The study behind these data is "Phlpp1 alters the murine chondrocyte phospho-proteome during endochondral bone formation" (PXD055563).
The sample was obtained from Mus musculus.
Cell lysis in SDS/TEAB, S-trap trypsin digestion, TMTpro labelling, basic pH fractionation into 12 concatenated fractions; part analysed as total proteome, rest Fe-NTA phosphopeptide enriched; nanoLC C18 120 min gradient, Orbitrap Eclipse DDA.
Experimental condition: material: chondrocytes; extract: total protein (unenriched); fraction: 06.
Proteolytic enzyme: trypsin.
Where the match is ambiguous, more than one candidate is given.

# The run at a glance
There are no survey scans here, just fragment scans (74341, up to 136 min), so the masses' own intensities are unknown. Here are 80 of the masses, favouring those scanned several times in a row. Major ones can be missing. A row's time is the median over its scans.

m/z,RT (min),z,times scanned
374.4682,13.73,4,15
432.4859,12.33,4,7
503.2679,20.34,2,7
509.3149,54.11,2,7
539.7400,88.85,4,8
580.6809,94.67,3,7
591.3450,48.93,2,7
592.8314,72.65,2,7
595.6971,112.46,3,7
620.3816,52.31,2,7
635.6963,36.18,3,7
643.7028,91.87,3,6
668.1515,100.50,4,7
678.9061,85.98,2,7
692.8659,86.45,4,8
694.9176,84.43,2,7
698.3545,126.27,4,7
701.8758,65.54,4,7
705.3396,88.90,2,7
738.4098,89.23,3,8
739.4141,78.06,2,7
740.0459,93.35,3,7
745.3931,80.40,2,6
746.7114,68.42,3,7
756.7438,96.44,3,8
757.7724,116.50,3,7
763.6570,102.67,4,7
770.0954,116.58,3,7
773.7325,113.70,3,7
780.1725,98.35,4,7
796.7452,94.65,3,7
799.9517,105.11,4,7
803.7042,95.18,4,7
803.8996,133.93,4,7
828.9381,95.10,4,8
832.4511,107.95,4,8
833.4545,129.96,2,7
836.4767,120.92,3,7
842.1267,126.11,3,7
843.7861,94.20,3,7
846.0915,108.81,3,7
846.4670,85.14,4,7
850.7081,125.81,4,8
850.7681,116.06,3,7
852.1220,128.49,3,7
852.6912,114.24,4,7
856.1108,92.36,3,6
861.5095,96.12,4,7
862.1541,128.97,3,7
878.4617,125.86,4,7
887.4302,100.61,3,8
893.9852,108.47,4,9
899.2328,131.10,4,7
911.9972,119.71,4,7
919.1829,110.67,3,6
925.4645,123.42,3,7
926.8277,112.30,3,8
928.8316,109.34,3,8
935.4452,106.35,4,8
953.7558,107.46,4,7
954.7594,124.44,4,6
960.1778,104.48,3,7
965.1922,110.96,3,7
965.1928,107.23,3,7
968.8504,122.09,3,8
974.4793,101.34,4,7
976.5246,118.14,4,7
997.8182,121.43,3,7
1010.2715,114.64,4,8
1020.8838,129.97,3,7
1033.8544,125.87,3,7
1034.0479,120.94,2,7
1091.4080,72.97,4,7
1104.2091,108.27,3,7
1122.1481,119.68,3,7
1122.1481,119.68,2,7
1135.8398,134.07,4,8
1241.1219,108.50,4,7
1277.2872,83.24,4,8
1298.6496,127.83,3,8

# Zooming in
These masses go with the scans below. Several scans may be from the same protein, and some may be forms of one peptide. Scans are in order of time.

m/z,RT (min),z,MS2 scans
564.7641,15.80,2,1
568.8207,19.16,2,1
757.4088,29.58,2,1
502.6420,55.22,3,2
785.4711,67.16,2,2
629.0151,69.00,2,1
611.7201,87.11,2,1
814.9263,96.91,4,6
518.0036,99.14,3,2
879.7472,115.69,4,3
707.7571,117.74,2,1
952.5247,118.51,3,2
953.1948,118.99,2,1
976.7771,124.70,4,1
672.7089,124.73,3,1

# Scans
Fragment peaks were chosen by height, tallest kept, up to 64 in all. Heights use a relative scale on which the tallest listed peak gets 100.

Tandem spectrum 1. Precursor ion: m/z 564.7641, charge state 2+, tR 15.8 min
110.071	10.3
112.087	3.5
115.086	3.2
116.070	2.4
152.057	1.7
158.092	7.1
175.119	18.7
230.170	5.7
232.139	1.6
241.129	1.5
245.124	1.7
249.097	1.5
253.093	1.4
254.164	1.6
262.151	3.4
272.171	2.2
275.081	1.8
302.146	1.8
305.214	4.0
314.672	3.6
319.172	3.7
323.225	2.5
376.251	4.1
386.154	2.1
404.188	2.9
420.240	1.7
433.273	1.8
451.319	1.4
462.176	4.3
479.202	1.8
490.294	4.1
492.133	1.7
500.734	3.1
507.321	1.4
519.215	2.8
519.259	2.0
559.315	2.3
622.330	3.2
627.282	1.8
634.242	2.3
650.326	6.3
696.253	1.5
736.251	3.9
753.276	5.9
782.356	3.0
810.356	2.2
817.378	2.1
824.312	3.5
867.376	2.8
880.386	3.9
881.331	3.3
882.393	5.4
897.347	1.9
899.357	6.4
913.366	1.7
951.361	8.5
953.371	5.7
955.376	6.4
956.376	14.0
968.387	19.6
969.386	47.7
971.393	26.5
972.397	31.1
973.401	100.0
Top candidate: (+304.21)-AGGC(+57.02)C(+57.02)GSR
Probability: 99%
Source protein: Neutral amino acid transporter B(0) (Slc1a5, P51912)
Matched peaks:
175.119	y1
262.151	y2
319.172	y3
479.202	y4
696.253	y6
753.276	y7
376.251	b1
433.273	b2
490.294	b3
650.326	b4
810.356	b5
867.376	b6
158.092	y1-17
245.124	y2-17
302.146	y3-17
462.176	y4-17
736.251	y7-17
622.330	a4
782.356	a5
112.087	R-17 immonium
305.214	tag ion

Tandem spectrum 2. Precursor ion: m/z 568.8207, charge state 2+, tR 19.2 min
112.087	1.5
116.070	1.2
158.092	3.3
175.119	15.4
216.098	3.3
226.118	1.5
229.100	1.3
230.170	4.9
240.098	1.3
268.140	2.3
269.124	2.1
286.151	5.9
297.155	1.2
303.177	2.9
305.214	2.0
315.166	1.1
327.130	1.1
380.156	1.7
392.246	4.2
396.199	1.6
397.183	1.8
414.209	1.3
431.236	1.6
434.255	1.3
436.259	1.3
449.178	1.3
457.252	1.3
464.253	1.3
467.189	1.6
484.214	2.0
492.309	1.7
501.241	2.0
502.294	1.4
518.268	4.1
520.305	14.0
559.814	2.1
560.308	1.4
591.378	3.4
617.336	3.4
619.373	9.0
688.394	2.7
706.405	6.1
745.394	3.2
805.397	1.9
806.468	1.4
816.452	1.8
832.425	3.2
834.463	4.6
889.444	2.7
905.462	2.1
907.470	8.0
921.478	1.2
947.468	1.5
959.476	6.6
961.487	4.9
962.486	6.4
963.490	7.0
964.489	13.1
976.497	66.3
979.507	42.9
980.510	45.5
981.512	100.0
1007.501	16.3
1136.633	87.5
Top candidate: (+304.21)-SQVSQQR
Probability: 99%
Source protein: RNA polymerase II-associated protein 1 (Rpap1, Q80TE0)
Matched peaks:
175.119	y1
303.177	y2
431.236	y3
518.268	y4
617.336	y5
745.394	y6
392.246	b1
520.305	b2
619.373	b3
706.405	b4
834.463	b5
158.092	y1-17
286.151	y2-17
414.209	y3-17
501.241	y4-17
502.294	b2-18
688.394	b4-18
816.452	b5-18
492.309	a2
591.378	a3
806.468	a5
559.814	parent-18^2+
560.308	parent-17^2+
1136.633	parent
112.087	R-17 immonium
305.214	tag ion

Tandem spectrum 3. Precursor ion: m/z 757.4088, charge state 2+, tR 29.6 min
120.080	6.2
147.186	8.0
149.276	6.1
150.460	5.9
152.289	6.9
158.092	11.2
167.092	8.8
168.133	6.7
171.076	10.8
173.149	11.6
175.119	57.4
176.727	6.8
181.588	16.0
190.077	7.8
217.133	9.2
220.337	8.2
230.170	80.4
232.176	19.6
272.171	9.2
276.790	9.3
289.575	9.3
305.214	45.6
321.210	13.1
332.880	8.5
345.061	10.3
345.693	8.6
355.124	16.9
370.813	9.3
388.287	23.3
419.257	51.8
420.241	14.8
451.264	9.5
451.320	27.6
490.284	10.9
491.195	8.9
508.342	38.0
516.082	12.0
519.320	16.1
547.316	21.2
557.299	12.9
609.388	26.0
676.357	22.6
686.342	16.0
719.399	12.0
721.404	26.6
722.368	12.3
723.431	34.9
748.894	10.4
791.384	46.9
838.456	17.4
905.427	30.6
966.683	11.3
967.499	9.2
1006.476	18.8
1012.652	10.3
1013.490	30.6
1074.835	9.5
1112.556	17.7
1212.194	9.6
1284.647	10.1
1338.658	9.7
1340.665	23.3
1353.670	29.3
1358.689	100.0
Top candidate: (+304.21)-NQEDNTGK(+304.21)
Probability: 99%
Source protein: DNA ligase 1 (Lig1, P37913)
Matched peaks:
451.320	y1
508.342	y2
609.388	y3
723.431	y4
838.456	y5
967.499	y6
419.257	b1
547.316	b2
676.357	b3
791.384	b4
905.427	b5
1006.476	b6
519.320	a2
748.894	parent-17^2+
305.214	tag ion

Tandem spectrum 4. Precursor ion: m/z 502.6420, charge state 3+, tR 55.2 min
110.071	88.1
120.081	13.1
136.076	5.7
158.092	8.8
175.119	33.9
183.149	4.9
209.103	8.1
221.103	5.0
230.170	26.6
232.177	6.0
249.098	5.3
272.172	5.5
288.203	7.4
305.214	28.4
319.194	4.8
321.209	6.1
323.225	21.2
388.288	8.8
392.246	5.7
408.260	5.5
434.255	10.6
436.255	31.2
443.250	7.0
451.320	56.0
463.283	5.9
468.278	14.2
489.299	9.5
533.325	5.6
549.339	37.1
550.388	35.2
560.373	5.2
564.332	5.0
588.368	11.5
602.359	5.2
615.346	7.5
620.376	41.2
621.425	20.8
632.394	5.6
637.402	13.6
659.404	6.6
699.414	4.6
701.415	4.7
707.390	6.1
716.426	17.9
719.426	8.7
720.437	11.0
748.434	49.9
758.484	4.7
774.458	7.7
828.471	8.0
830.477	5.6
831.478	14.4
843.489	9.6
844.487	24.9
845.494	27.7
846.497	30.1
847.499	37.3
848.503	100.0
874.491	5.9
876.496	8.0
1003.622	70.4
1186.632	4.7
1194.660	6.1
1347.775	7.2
Top candidate: (+304.21)-MLAQHAVK(+304.21)
Probability: 99%
Source protein: Dolichyl-diphosphooligosaccharide--protein glycosyltransferase subunit 2 (Rpn2, Q9DBG6)
Matched peaks:
451.320	y1
550.388	y2
621.425	y3
758.484	y4
436.255	b1
549.339	b2
620.376	b3
748.434	b4
443.250	b5^2+
602.359	b3-18
408.260	a1
720.437	a4
110.071	H immonium
305.214	tag ion

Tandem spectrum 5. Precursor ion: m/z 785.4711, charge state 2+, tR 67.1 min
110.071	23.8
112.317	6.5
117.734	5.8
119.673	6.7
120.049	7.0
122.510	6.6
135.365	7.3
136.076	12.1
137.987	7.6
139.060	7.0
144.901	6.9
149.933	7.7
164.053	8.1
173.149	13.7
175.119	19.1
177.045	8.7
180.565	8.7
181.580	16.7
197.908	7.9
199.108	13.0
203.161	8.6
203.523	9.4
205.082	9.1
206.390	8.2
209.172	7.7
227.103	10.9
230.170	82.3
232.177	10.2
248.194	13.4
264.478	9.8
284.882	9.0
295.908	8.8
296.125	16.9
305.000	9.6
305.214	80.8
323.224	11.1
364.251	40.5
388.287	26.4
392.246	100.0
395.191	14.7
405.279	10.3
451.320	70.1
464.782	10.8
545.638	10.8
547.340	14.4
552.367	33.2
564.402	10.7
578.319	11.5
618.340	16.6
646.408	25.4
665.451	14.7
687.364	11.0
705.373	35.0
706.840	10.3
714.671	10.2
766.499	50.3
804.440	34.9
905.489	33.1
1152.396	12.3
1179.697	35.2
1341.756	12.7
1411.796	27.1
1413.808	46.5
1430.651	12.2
Top candidate: (+304.21)-SPESVTLTK(+304.21)
Probability: 99%
Source protein: DNA ligase 1 (Lig1, P37913)
Matched peaks:
451.320	y1
552.367	y2
665.451	y3
766.499	y4
392.246	b1
618.340	b3
705.373	b4
804.440	b5
905.489	b6
687.364	b4-18
364.251	a1
305.214	tag ion

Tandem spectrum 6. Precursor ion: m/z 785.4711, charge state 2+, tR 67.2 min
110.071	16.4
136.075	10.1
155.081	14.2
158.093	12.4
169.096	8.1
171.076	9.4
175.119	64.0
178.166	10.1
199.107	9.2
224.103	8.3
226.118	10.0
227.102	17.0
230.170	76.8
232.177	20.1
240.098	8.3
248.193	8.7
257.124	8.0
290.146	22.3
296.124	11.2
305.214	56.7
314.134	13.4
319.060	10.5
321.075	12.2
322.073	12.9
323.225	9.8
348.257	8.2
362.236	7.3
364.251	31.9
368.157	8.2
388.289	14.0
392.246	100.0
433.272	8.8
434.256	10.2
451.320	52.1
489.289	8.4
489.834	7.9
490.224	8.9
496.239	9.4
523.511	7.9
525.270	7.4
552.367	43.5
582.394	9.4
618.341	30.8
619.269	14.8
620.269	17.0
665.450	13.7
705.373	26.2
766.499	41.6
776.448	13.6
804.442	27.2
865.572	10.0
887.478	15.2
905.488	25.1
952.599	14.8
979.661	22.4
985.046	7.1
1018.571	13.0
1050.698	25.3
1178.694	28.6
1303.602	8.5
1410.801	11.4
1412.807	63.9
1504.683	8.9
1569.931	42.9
The same precursor as scan 5 and at about the same time. The peaks in common include that scan's b3, b4, b5, b6, y1, y2, y3 and y4.
Top candidate: (+304.21)-SPESVTLTK(+304.21)
Probability: 99%
Source protein: DNA ligase 1 (Lig1, P37913)
Matched peaks:
451.320	y1
552.367	y2
665.450	y3
766.499	y4
865.572	y5
952.599	y6
1178.694	y8
392.246	b1
618.341	b3
705.373	b4
804.442	b5
905.488	b6
1018.571	b7
887.478	b6-18
364.251	a1
776.448	a5
1569.931	parent
296.124	internal PES-18
314.134	internal PES
305.214	tag ion

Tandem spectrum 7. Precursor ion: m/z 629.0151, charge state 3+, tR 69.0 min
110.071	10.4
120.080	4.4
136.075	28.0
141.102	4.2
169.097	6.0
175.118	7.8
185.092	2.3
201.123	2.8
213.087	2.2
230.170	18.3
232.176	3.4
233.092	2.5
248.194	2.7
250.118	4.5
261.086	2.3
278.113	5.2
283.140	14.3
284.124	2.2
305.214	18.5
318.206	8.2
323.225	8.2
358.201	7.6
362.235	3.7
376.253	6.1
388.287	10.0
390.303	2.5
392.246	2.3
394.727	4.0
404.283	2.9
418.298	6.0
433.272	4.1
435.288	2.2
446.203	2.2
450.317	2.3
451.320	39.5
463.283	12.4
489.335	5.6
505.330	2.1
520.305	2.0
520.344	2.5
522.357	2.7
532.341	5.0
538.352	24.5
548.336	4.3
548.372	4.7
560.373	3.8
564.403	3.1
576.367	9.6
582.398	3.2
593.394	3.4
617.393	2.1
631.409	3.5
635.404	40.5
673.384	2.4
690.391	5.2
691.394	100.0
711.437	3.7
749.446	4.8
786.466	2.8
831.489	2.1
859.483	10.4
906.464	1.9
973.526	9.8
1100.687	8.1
Top candidate: (+304.21)-GTLDPANYNPSK(+304.21)
Probability: 99%
Source protein: DNA ligase 1 (Lig1, P37913)
Matched peaks:
451.320	y1
538.352	y2
635.404	y3
318.206	y3^2+
749.446	y4
362.235	b1
463.283	b2
576.367	b3
691.394	b4
859.483	b6
973.526	b7
520.344	y2-18
617.393	y3-18
673.384	b4-18
435.288	a2
548.372	a3
831.489	a6
141.102	internal PA-28
169.097	internal PA
185.092	internal PS
213.087	internal DP
250.118	internal NY-28
278.113	internal NY
283.140	internal PAN
284.124	internal DPA
446.203	internal PANY
136.075	Y immonium
305.214	tag ion

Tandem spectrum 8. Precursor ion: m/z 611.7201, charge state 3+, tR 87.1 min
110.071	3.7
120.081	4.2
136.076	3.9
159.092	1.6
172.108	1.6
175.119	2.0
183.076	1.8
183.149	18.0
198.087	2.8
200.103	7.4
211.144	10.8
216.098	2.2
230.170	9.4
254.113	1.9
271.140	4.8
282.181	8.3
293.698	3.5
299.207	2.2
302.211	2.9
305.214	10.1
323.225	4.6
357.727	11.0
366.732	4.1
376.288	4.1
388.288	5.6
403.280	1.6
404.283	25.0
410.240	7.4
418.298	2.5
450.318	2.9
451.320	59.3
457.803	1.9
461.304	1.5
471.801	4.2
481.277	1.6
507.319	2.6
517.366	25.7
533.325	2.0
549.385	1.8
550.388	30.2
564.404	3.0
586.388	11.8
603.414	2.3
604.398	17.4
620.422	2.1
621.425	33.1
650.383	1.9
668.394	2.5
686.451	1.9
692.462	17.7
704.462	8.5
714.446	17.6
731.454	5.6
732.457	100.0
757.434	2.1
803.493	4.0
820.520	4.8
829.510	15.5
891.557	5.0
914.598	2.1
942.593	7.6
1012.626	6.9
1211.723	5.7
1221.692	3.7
Top candidate: (+304.21)-VLSQPLAQAAVK(+304.21)
Probability: 99%
Source protein: Dolichyl-diphosphooligosaccharide--protein glycosyltransferase subunit 2 (Rpn2, Q9DBG6)
Matched peaks:
451.320	y1
550.388	y2
621.425	y3
692.462	y4
820.520	y5
891.557	y6
404.283	b1
517.366	b2
604.398	b3
732.457	b4
829.510	b5
942.593	b6
603.414	y3-18
803.493	y5-17
650.383	y10-17^2+
586.388	b3-18
714.446	b4-18
376.288	a1
704.462	a4
914.598	a6
172.108	internal AQ-28
183.149	internal PL-28
198.087	internal SQ-18
200.103	internal AQ
211.144	internal PL
216.098	internal SQ
271.140	internal AQA
282.181	internal PLA
410.240	internal QPLA
481.277	internal PLAQA
305.214	tag ion

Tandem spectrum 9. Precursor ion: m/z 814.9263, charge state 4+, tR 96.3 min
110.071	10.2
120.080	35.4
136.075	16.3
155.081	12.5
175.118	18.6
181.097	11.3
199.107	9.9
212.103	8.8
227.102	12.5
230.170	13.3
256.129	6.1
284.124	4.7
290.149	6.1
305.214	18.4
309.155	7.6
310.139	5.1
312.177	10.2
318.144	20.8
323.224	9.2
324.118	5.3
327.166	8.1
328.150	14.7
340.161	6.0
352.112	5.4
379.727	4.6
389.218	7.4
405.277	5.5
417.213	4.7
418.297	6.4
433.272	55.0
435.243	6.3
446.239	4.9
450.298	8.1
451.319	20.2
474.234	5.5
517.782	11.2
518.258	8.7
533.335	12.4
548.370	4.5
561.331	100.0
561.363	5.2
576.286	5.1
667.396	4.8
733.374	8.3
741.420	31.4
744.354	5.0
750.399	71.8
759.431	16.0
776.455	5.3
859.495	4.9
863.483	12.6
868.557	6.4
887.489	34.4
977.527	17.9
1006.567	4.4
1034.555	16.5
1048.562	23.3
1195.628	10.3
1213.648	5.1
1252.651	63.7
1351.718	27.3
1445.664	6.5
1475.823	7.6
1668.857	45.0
Top candidate: (+304.21)-QQPTQFINPETPGYVGFANLPNQVHR
Probability: 99%
Source protein: Septin-2 (Septin2, P42208)
Matched peaks:
175.118	y1
312.177	y2
750.399	y6
863.483	y7
977.527	y8
1048.562	y9
1195.628	y10
1252.651	y11
1351.718	y12
1668.857	y15
433.272	b1
561.331	b2
759.431	b4
887.489	b5
1034.555	b6
733.374	y6-17
741.420	b4-18
405.277	a1
533.335	a2
859.495	a5
1006.567	a6
155.081	internal PG
181.097	internal PT-18
199.107	internal PT
212.103	internal NP
227.102	internal PE
256.129	internal TPG
309.155	internal QPT-18
310.139	internal PET-18
318.144	internal PGY
327.166	internal QPT
328.150	internal PET
340.161	internal PNQ
389.218	internal QFI
417.213	internal PGYV
446.239	internal FANL
474.234	internal PTQF
576.286	internal PNQVH
110.071	H immonium
120.080	F immonium
136.075	Y immonium
305.214	tag ion

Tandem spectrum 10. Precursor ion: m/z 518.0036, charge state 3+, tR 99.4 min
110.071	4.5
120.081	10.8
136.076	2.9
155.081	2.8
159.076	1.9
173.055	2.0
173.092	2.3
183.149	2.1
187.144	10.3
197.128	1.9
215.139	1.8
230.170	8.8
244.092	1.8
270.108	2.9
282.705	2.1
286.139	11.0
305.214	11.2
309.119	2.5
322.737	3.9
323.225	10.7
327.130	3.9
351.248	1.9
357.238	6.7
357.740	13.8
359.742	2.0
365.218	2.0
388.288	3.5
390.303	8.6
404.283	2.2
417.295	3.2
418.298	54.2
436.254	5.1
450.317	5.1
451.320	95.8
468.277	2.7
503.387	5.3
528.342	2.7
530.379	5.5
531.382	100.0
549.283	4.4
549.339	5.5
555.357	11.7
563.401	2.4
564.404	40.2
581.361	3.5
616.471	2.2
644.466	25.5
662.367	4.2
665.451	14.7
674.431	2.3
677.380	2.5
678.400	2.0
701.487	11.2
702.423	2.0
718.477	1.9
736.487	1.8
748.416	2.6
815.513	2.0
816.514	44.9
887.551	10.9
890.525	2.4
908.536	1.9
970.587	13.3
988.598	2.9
Top candidate: (+304.21)-LIIGDATLK(+304.21)
Probability: 99%
Source protein: Dolichyl-diphosphooligosaccharide--protein glycosyltransferase subunit 2 (Rpn2, Q9DBG6)
Matched peaks:
451.320	y1
564.404	y2
282.705	y2^2+
665.451	y3
736.487	y4
908.536	y6
418.298	b1
531.382	b2
644.466	b3
701.487	b4
816.514	b5
887.551	b6
988.598	b7
718.477	y4-18
359.742	y4-18^2+
890.525	y6-18
970.587	b7-18
390.303	a1
503.387	a2
616.471	a3
155.081	internal AT-18
173.055	internal GD
173.092	internal AT
187.144	internal TL-28
197.128	internal TL-18
215.139	internal TL
244.092	internal GDA
286.139	internal IGD
305.214	tag ion

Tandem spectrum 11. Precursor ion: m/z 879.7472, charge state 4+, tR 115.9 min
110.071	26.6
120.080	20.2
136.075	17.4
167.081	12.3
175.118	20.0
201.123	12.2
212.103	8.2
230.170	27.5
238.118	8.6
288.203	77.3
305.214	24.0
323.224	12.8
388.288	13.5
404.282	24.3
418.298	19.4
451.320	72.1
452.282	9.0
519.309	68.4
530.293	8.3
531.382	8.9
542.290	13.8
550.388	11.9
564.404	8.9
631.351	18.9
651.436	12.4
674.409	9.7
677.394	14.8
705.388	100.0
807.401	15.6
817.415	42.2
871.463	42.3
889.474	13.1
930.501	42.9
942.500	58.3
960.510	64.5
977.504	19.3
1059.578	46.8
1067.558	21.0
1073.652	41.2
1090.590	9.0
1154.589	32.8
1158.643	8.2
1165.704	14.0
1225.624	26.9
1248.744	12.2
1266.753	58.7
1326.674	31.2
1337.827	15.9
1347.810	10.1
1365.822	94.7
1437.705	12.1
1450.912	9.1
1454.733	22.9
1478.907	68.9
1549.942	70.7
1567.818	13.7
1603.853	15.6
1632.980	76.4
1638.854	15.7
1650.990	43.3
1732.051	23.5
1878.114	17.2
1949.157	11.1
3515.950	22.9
Top candidate: (+304.21)-LGK(+304.21)EETVLATVQALQTASHLSQQADLR
Probability: 99%
Source protein: Dolichyl-diphosphooligosaccharide--protein glycosyltransferase subunit 2 (Rpn2, Q9DBG6)
Matched peaks:
175.118	y1
288.203	y2
817.415	y7
930.501	y8
1067.558	y9
1154.589	y10
1225.624	y11
1326.674	y12
1454.733	y13
1567.818	y14
1638.854	y15
418.298	b1
1165.704	b5
1266.753	b6
1365.822	b7
1478.907	b8
1549.942	b9
1650.990	b10
1878.114	b12
1949.157	b13
1437.705	y13-17
1248.744	b6-18
1347.810	b7-18
674.409	b7-18^2+
1632.980	b10-18
1732.051	b11-18
1337.827	a7
1450.912	a8
3515.950	parent
201.123	internal TV
110.071	H immonium
305.214	tag ion

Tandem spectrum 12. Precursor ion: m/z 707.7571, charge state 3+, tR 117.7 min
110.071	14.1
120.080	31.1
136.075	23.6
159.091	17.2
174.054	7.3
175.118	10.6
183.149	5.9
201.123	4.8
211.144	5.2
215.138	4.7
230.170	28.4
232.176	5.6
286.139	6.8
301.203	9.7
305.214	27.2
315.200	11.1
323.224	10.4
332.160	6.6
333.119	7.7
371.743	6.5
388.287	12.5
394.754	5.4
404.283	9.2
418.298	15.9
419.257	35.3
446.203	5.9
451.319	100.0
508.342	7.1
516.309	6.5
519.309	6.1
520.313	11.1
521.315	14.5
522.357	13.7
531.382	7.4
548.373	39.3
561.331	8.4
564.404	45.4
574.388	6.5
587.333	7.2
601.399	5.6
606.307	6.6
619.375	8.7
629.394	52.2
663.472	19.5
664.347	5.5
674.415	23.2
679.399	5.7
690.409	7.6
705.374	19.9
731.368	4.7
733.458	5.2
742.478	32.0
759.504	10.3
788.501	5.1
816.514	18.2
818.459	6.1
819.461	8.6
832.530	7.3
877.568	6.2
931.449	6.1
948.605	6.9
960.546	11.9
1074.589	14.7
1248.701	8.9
Top candidate: (+304.21)-NPILW(+31.99)NVADVVIK(+304.21)
Probability: 90%
Source protein: Dolichyl-diphosphooligosaccharide--protein glycosyltransferase subunit 2 (Rpn2, Q9DBG6)
Matched peaks:
451.319	y1
564.404	y2
663.472	y3
877.568	y5
948.605	y6
419.257	b1
516.309	b2
629.394	b3
742.478	b4
960.546	b5
1074.589	b6
601.399	a3
286.139	internal VAD
446.203	internal LW(+31.99)N
159.091	W immonium
305.214	tag ion

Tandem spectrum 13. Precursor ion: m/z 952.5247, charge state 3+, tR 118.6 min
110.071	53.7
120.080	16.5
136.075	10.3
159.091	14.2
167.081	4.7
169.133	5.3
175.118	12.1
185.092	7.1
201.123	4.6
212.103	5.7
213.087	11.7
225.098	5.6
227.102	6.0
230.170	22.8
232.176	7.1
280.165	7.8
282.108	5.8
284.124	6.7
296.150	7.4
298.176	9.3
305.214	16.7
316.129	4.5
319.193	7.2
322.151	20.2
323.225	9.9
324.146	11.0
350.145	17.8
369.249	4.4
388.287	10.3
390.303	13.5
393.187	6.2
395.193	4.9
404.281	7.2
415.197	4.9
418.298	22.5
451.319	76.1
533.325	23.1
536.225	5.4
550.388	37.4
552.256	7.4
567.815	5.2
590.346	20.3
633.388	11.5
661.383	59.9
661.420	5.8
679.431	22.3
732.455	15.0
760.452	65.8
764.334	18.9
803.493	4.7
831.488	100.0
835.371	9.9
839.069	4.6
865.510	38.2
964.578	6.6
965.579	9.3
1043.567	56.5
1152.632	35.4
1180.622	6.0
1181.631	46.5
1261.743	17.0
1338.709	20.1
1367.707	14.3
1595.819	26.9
Top candidate: (+304.21)-IDGAVAPDHWLDPSIVWEVK(+304.21)
Probability: 99%
Source protein: DNA ligase 1 (Lig1, P37913)
Matched peaks:
451.319	y1
550.388	y2
679.431	y3
865.510	y4
964.578	y5
1261.743	y8
418.298	b1
533.325	b2
590.346	b3
661.383	b4
760.452	b5
831.488	b6
1043.567	b8
1180.622	b9
661.420	y3-18
390.303	a1
633.388	a4
732.455	a5
803.493	a6
1152.632	a9
167.081	internal PS-18
185.092	internal PS
201.123	internal SI
213.087	internal PD
280.165	internal PSI-18
284.124	internal APD
296.150	internal HW-28
298.176	internal PSI
316.129	internal WE
324.146	internal HW
350.145	internal PDH
415.197	internal WLD
536.225	internal PDHW
552.256	internal DHWL
764.334	internal PDHWLD
110.071	H immonium
159.091	W immonium
305.214	tag ion

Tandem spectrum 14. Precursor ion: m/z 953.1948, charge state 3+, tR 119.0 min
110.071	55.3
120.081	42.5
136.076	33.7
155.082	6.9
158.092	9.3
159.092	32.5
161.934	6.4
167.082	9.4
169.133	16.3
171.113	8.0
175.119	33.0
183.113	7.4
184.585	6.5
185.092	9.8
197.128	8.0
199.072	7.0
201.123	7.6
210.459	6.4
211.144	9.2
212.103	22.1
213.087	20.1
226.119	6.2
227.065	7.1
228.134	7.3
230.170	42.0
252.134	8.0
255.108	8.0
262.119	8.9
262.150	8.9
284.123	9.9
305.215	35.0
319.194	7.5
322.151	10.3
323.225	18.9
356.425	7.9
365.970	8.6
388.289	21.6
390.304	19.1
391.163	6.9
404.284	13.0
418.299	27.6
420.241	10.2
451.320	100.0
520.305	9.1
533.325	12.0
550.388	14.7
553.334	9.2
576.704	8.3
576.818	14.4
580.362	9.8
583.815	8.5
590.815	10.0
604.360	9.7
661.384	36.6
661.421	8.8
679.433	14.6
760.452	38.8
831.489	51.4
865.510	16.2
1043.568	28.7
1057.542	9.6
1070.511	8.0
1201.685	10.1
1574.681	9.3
Top candidate: (+304.21)-IDGAVAPDHWLDPSIVWEVK(+304.21) with an M+2 precursor
Probability: 99%
Source protein: DNA ligase 1 (Lig1, P37913)
Matched peaks:
451.320	y1
550.388	y2
679.433	y3
865.510	y4
418.299	b1
533.325	b2
661.384	b4
760.452	b5
831.489	b6
1043.568	b8
590.815	b9^2+
661.421	y3-18
390.304	a1
167.082	internal PS-18
171.113	internal AV
183.113	internal SI-18
185.092	internal PS
201.123	internal SI
213.087	internal PD
228.134	internal GAV
284.123	internal APD
110.071	H immonium
159.092	W immonium
305.215	tag ion

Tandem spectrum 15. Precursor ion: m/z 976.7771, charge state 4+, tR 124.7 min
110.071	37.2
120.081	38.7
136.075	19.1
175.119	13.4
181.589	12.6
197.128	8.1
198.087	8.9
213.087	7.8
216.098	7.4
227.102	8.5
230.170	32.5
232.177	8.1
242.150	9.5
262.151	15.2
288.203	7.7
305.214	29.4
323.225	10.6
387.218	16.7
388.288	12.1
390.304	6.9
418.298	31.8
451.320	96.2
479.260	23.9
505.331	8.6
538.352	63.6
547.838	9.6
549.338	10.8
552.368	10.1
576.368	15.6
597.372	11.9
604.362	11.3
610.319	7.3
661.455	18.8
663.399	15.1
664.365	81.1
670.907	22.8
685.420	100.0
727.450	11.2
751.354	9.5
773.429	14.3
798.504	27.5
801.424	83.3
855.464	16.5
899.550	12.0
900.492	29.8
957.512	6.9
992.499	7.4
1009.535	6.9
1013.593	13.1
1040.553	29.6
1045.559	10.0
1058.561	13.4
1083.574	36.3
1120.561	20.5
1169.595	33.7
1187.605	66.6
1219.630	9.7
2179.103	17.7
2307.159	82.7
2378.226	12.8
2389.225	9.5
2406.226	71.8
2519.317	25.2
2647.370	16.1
Top candidate: (+304.21)-LMDHVGTEPSMK(+304.21)EDQVIQLMNTIFSK(+304.21)
Probability: 99%
Source protein: Dolichyl-diphosphooligosaccharide--protein glycosyltransferase subunit 2 (Rpn2, Q9DBG6)
Matched peaks:
451.320	y1
538.352	y2
685.420	y3
798.504	y4
899.550	y5
1013.593	y6
418.298	b1
549.338	b2
664.365	b3
801.424	b4
900.492	b5
957.512	b6
479.260	b6^2+
1058.561	b7
1187.605	b8
2179.103	b14
2307.159	b15
2406.226	b16
2519.317	b17
2647.370	b18
1040.553	b7-18
1169.595	b8-18
390.304	a1
773.429	a4
2378.226	a16
198.087	internal NT-18
216.098	internal NT
227.102	internal EP
242.150	internal IQ
992.499	internal PSMK(+304.21)ED
110.071	H immonium
120.081	F immonium
305.214	tag ion

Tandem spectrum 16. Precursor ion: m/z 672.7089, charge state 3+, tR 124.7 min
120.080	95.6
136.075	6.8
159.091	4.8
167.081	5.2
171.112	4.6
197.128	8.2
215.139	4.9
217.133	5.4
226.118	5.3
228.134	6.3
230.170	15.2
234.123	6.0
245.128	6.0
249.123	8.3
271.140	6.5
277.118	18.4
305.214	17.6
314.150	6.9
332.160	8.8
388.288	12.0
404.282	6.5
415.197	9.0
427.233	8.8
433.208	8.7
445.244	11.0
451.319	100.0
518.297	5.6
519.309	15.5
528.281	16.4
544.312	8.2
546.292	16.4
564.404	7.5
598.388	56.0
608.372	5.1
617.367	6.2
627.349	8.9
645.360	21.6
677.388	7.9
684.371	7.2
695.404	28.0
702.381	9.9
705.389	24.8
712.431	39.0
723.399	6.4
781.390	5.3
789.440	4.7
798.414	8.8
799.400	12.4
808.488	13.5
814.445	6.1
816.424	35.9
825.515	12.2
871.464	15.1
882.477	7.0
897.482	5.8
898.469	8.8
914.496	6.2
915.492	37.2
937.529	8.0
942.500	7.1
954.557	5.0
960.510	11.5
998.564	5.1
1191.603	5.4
Top candidate: TPFSLVGNVFELNFK(+304.21)
Probability: 98%
Source protein: Dolichyl-diphosphooligosaccharide--protein glycosyltransferase subunit 2 (Rpn2, Q9DBG6)
Matched peaks:
451.319	y1
598.388	y2
712.431	y3
825.515	y4
954.557	y5
433.208	b4
546.292	b5
645.360	b6
702.381	b7
816.424	b8
915.492	b9
1191.603	b11
695.404	y3-17
808.488	y4-17
937.529	y5-17
415.197	b4-18
528.281	b5-18
627.349	b6-18
684.371	b7-18
798.414	b8-18
799.400	b8-17
897.482	b9-18
898.469	b9-17
171.112	a2
518.297	a5
617.367	a6
217.133	internal PF-28
228.134	internal LN
245.128	internal PF
249.123	internal FE-28
271.140	internal VGN
277.118	internal FE
314.150	internal PFS-18
332.160	internal PFS
445.244	internal PFSL
544.312	internal PFSLV
120.080	F immonium
305.214	tag ion

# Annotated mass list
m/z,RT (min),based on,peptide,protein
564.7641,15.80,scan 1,(+304.21)-AGGC(+57.02)C(+57.02)GSR,Slc1a5
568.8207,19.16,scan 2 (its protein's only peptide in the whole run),(+304.21)-SQVSQQR,Rpap1 (rests on one peptide)
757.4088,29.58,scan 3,(+304.21)-NQEDNTGK(+304.21),Lig1
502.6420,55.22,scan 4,(+304.21)-MLAQHAVK(+304.21),Rpn2
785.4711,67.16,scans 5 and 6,(+304.21)-SPESVTLTK(+304.21),Lig1
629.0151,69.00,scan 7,(+304.21)-GTLDPANYNPSK(+304.21),Lig1
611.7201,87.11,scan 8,(+304.21)-VLSQPLAQAAVK(+304.21),Rpn2
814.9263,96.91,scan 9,(+304.21)-QQPTQFINPETPGYVGFANLPNQVHR,Septin2
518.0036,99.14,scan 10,(+304.21)-LIIGDATLK(+304.21),Rpn2
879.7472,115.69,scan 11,(+304.21)-LGK(+304.21)EETVLATVQALQTASHLSQQADLR,Rpn2
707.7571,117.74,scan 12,(+304.21)-NPILW(+31.99)NVADVVIK(+304.21),Rpn2
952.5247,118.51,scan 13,(+304.21)-IDGAVAPDHWLDPSIVWEVK(+304.21),Lig1
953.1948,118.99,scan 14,(+304.21)-IDGAVAPDHWLDPSIVWEVK(+304.21) with an M+2 precursor,Lig1
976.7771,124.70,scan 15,(+304.21)-LMDHVGTEPSMK(+304.21)EDQVIQLMNTIFSK(+304.21),Rpn2
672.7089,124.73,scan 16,TPFSLVGNVFELNFK(+304.21),Rpn2

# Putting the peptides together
- Scans 3, 5, 6, 7, 13 and 14: 4 peptides of DNA ligase 1 (Lig1, P37913). These scans cover residues 188-196, 257-268, 588-595 and 824-843 of its 916 residues.
- Scans 4, 8, 10, 11, 12, 15 and 16: 7 peptides of Dolichyl-diphosphooligosaccharide--protein glycosyltransferase subunit 2 (Rpn2, Q9DBG6). These scans cover residues 152-178, 218-243, 295-306, 323-337, 483-504 and 620-627 of its 631 residues.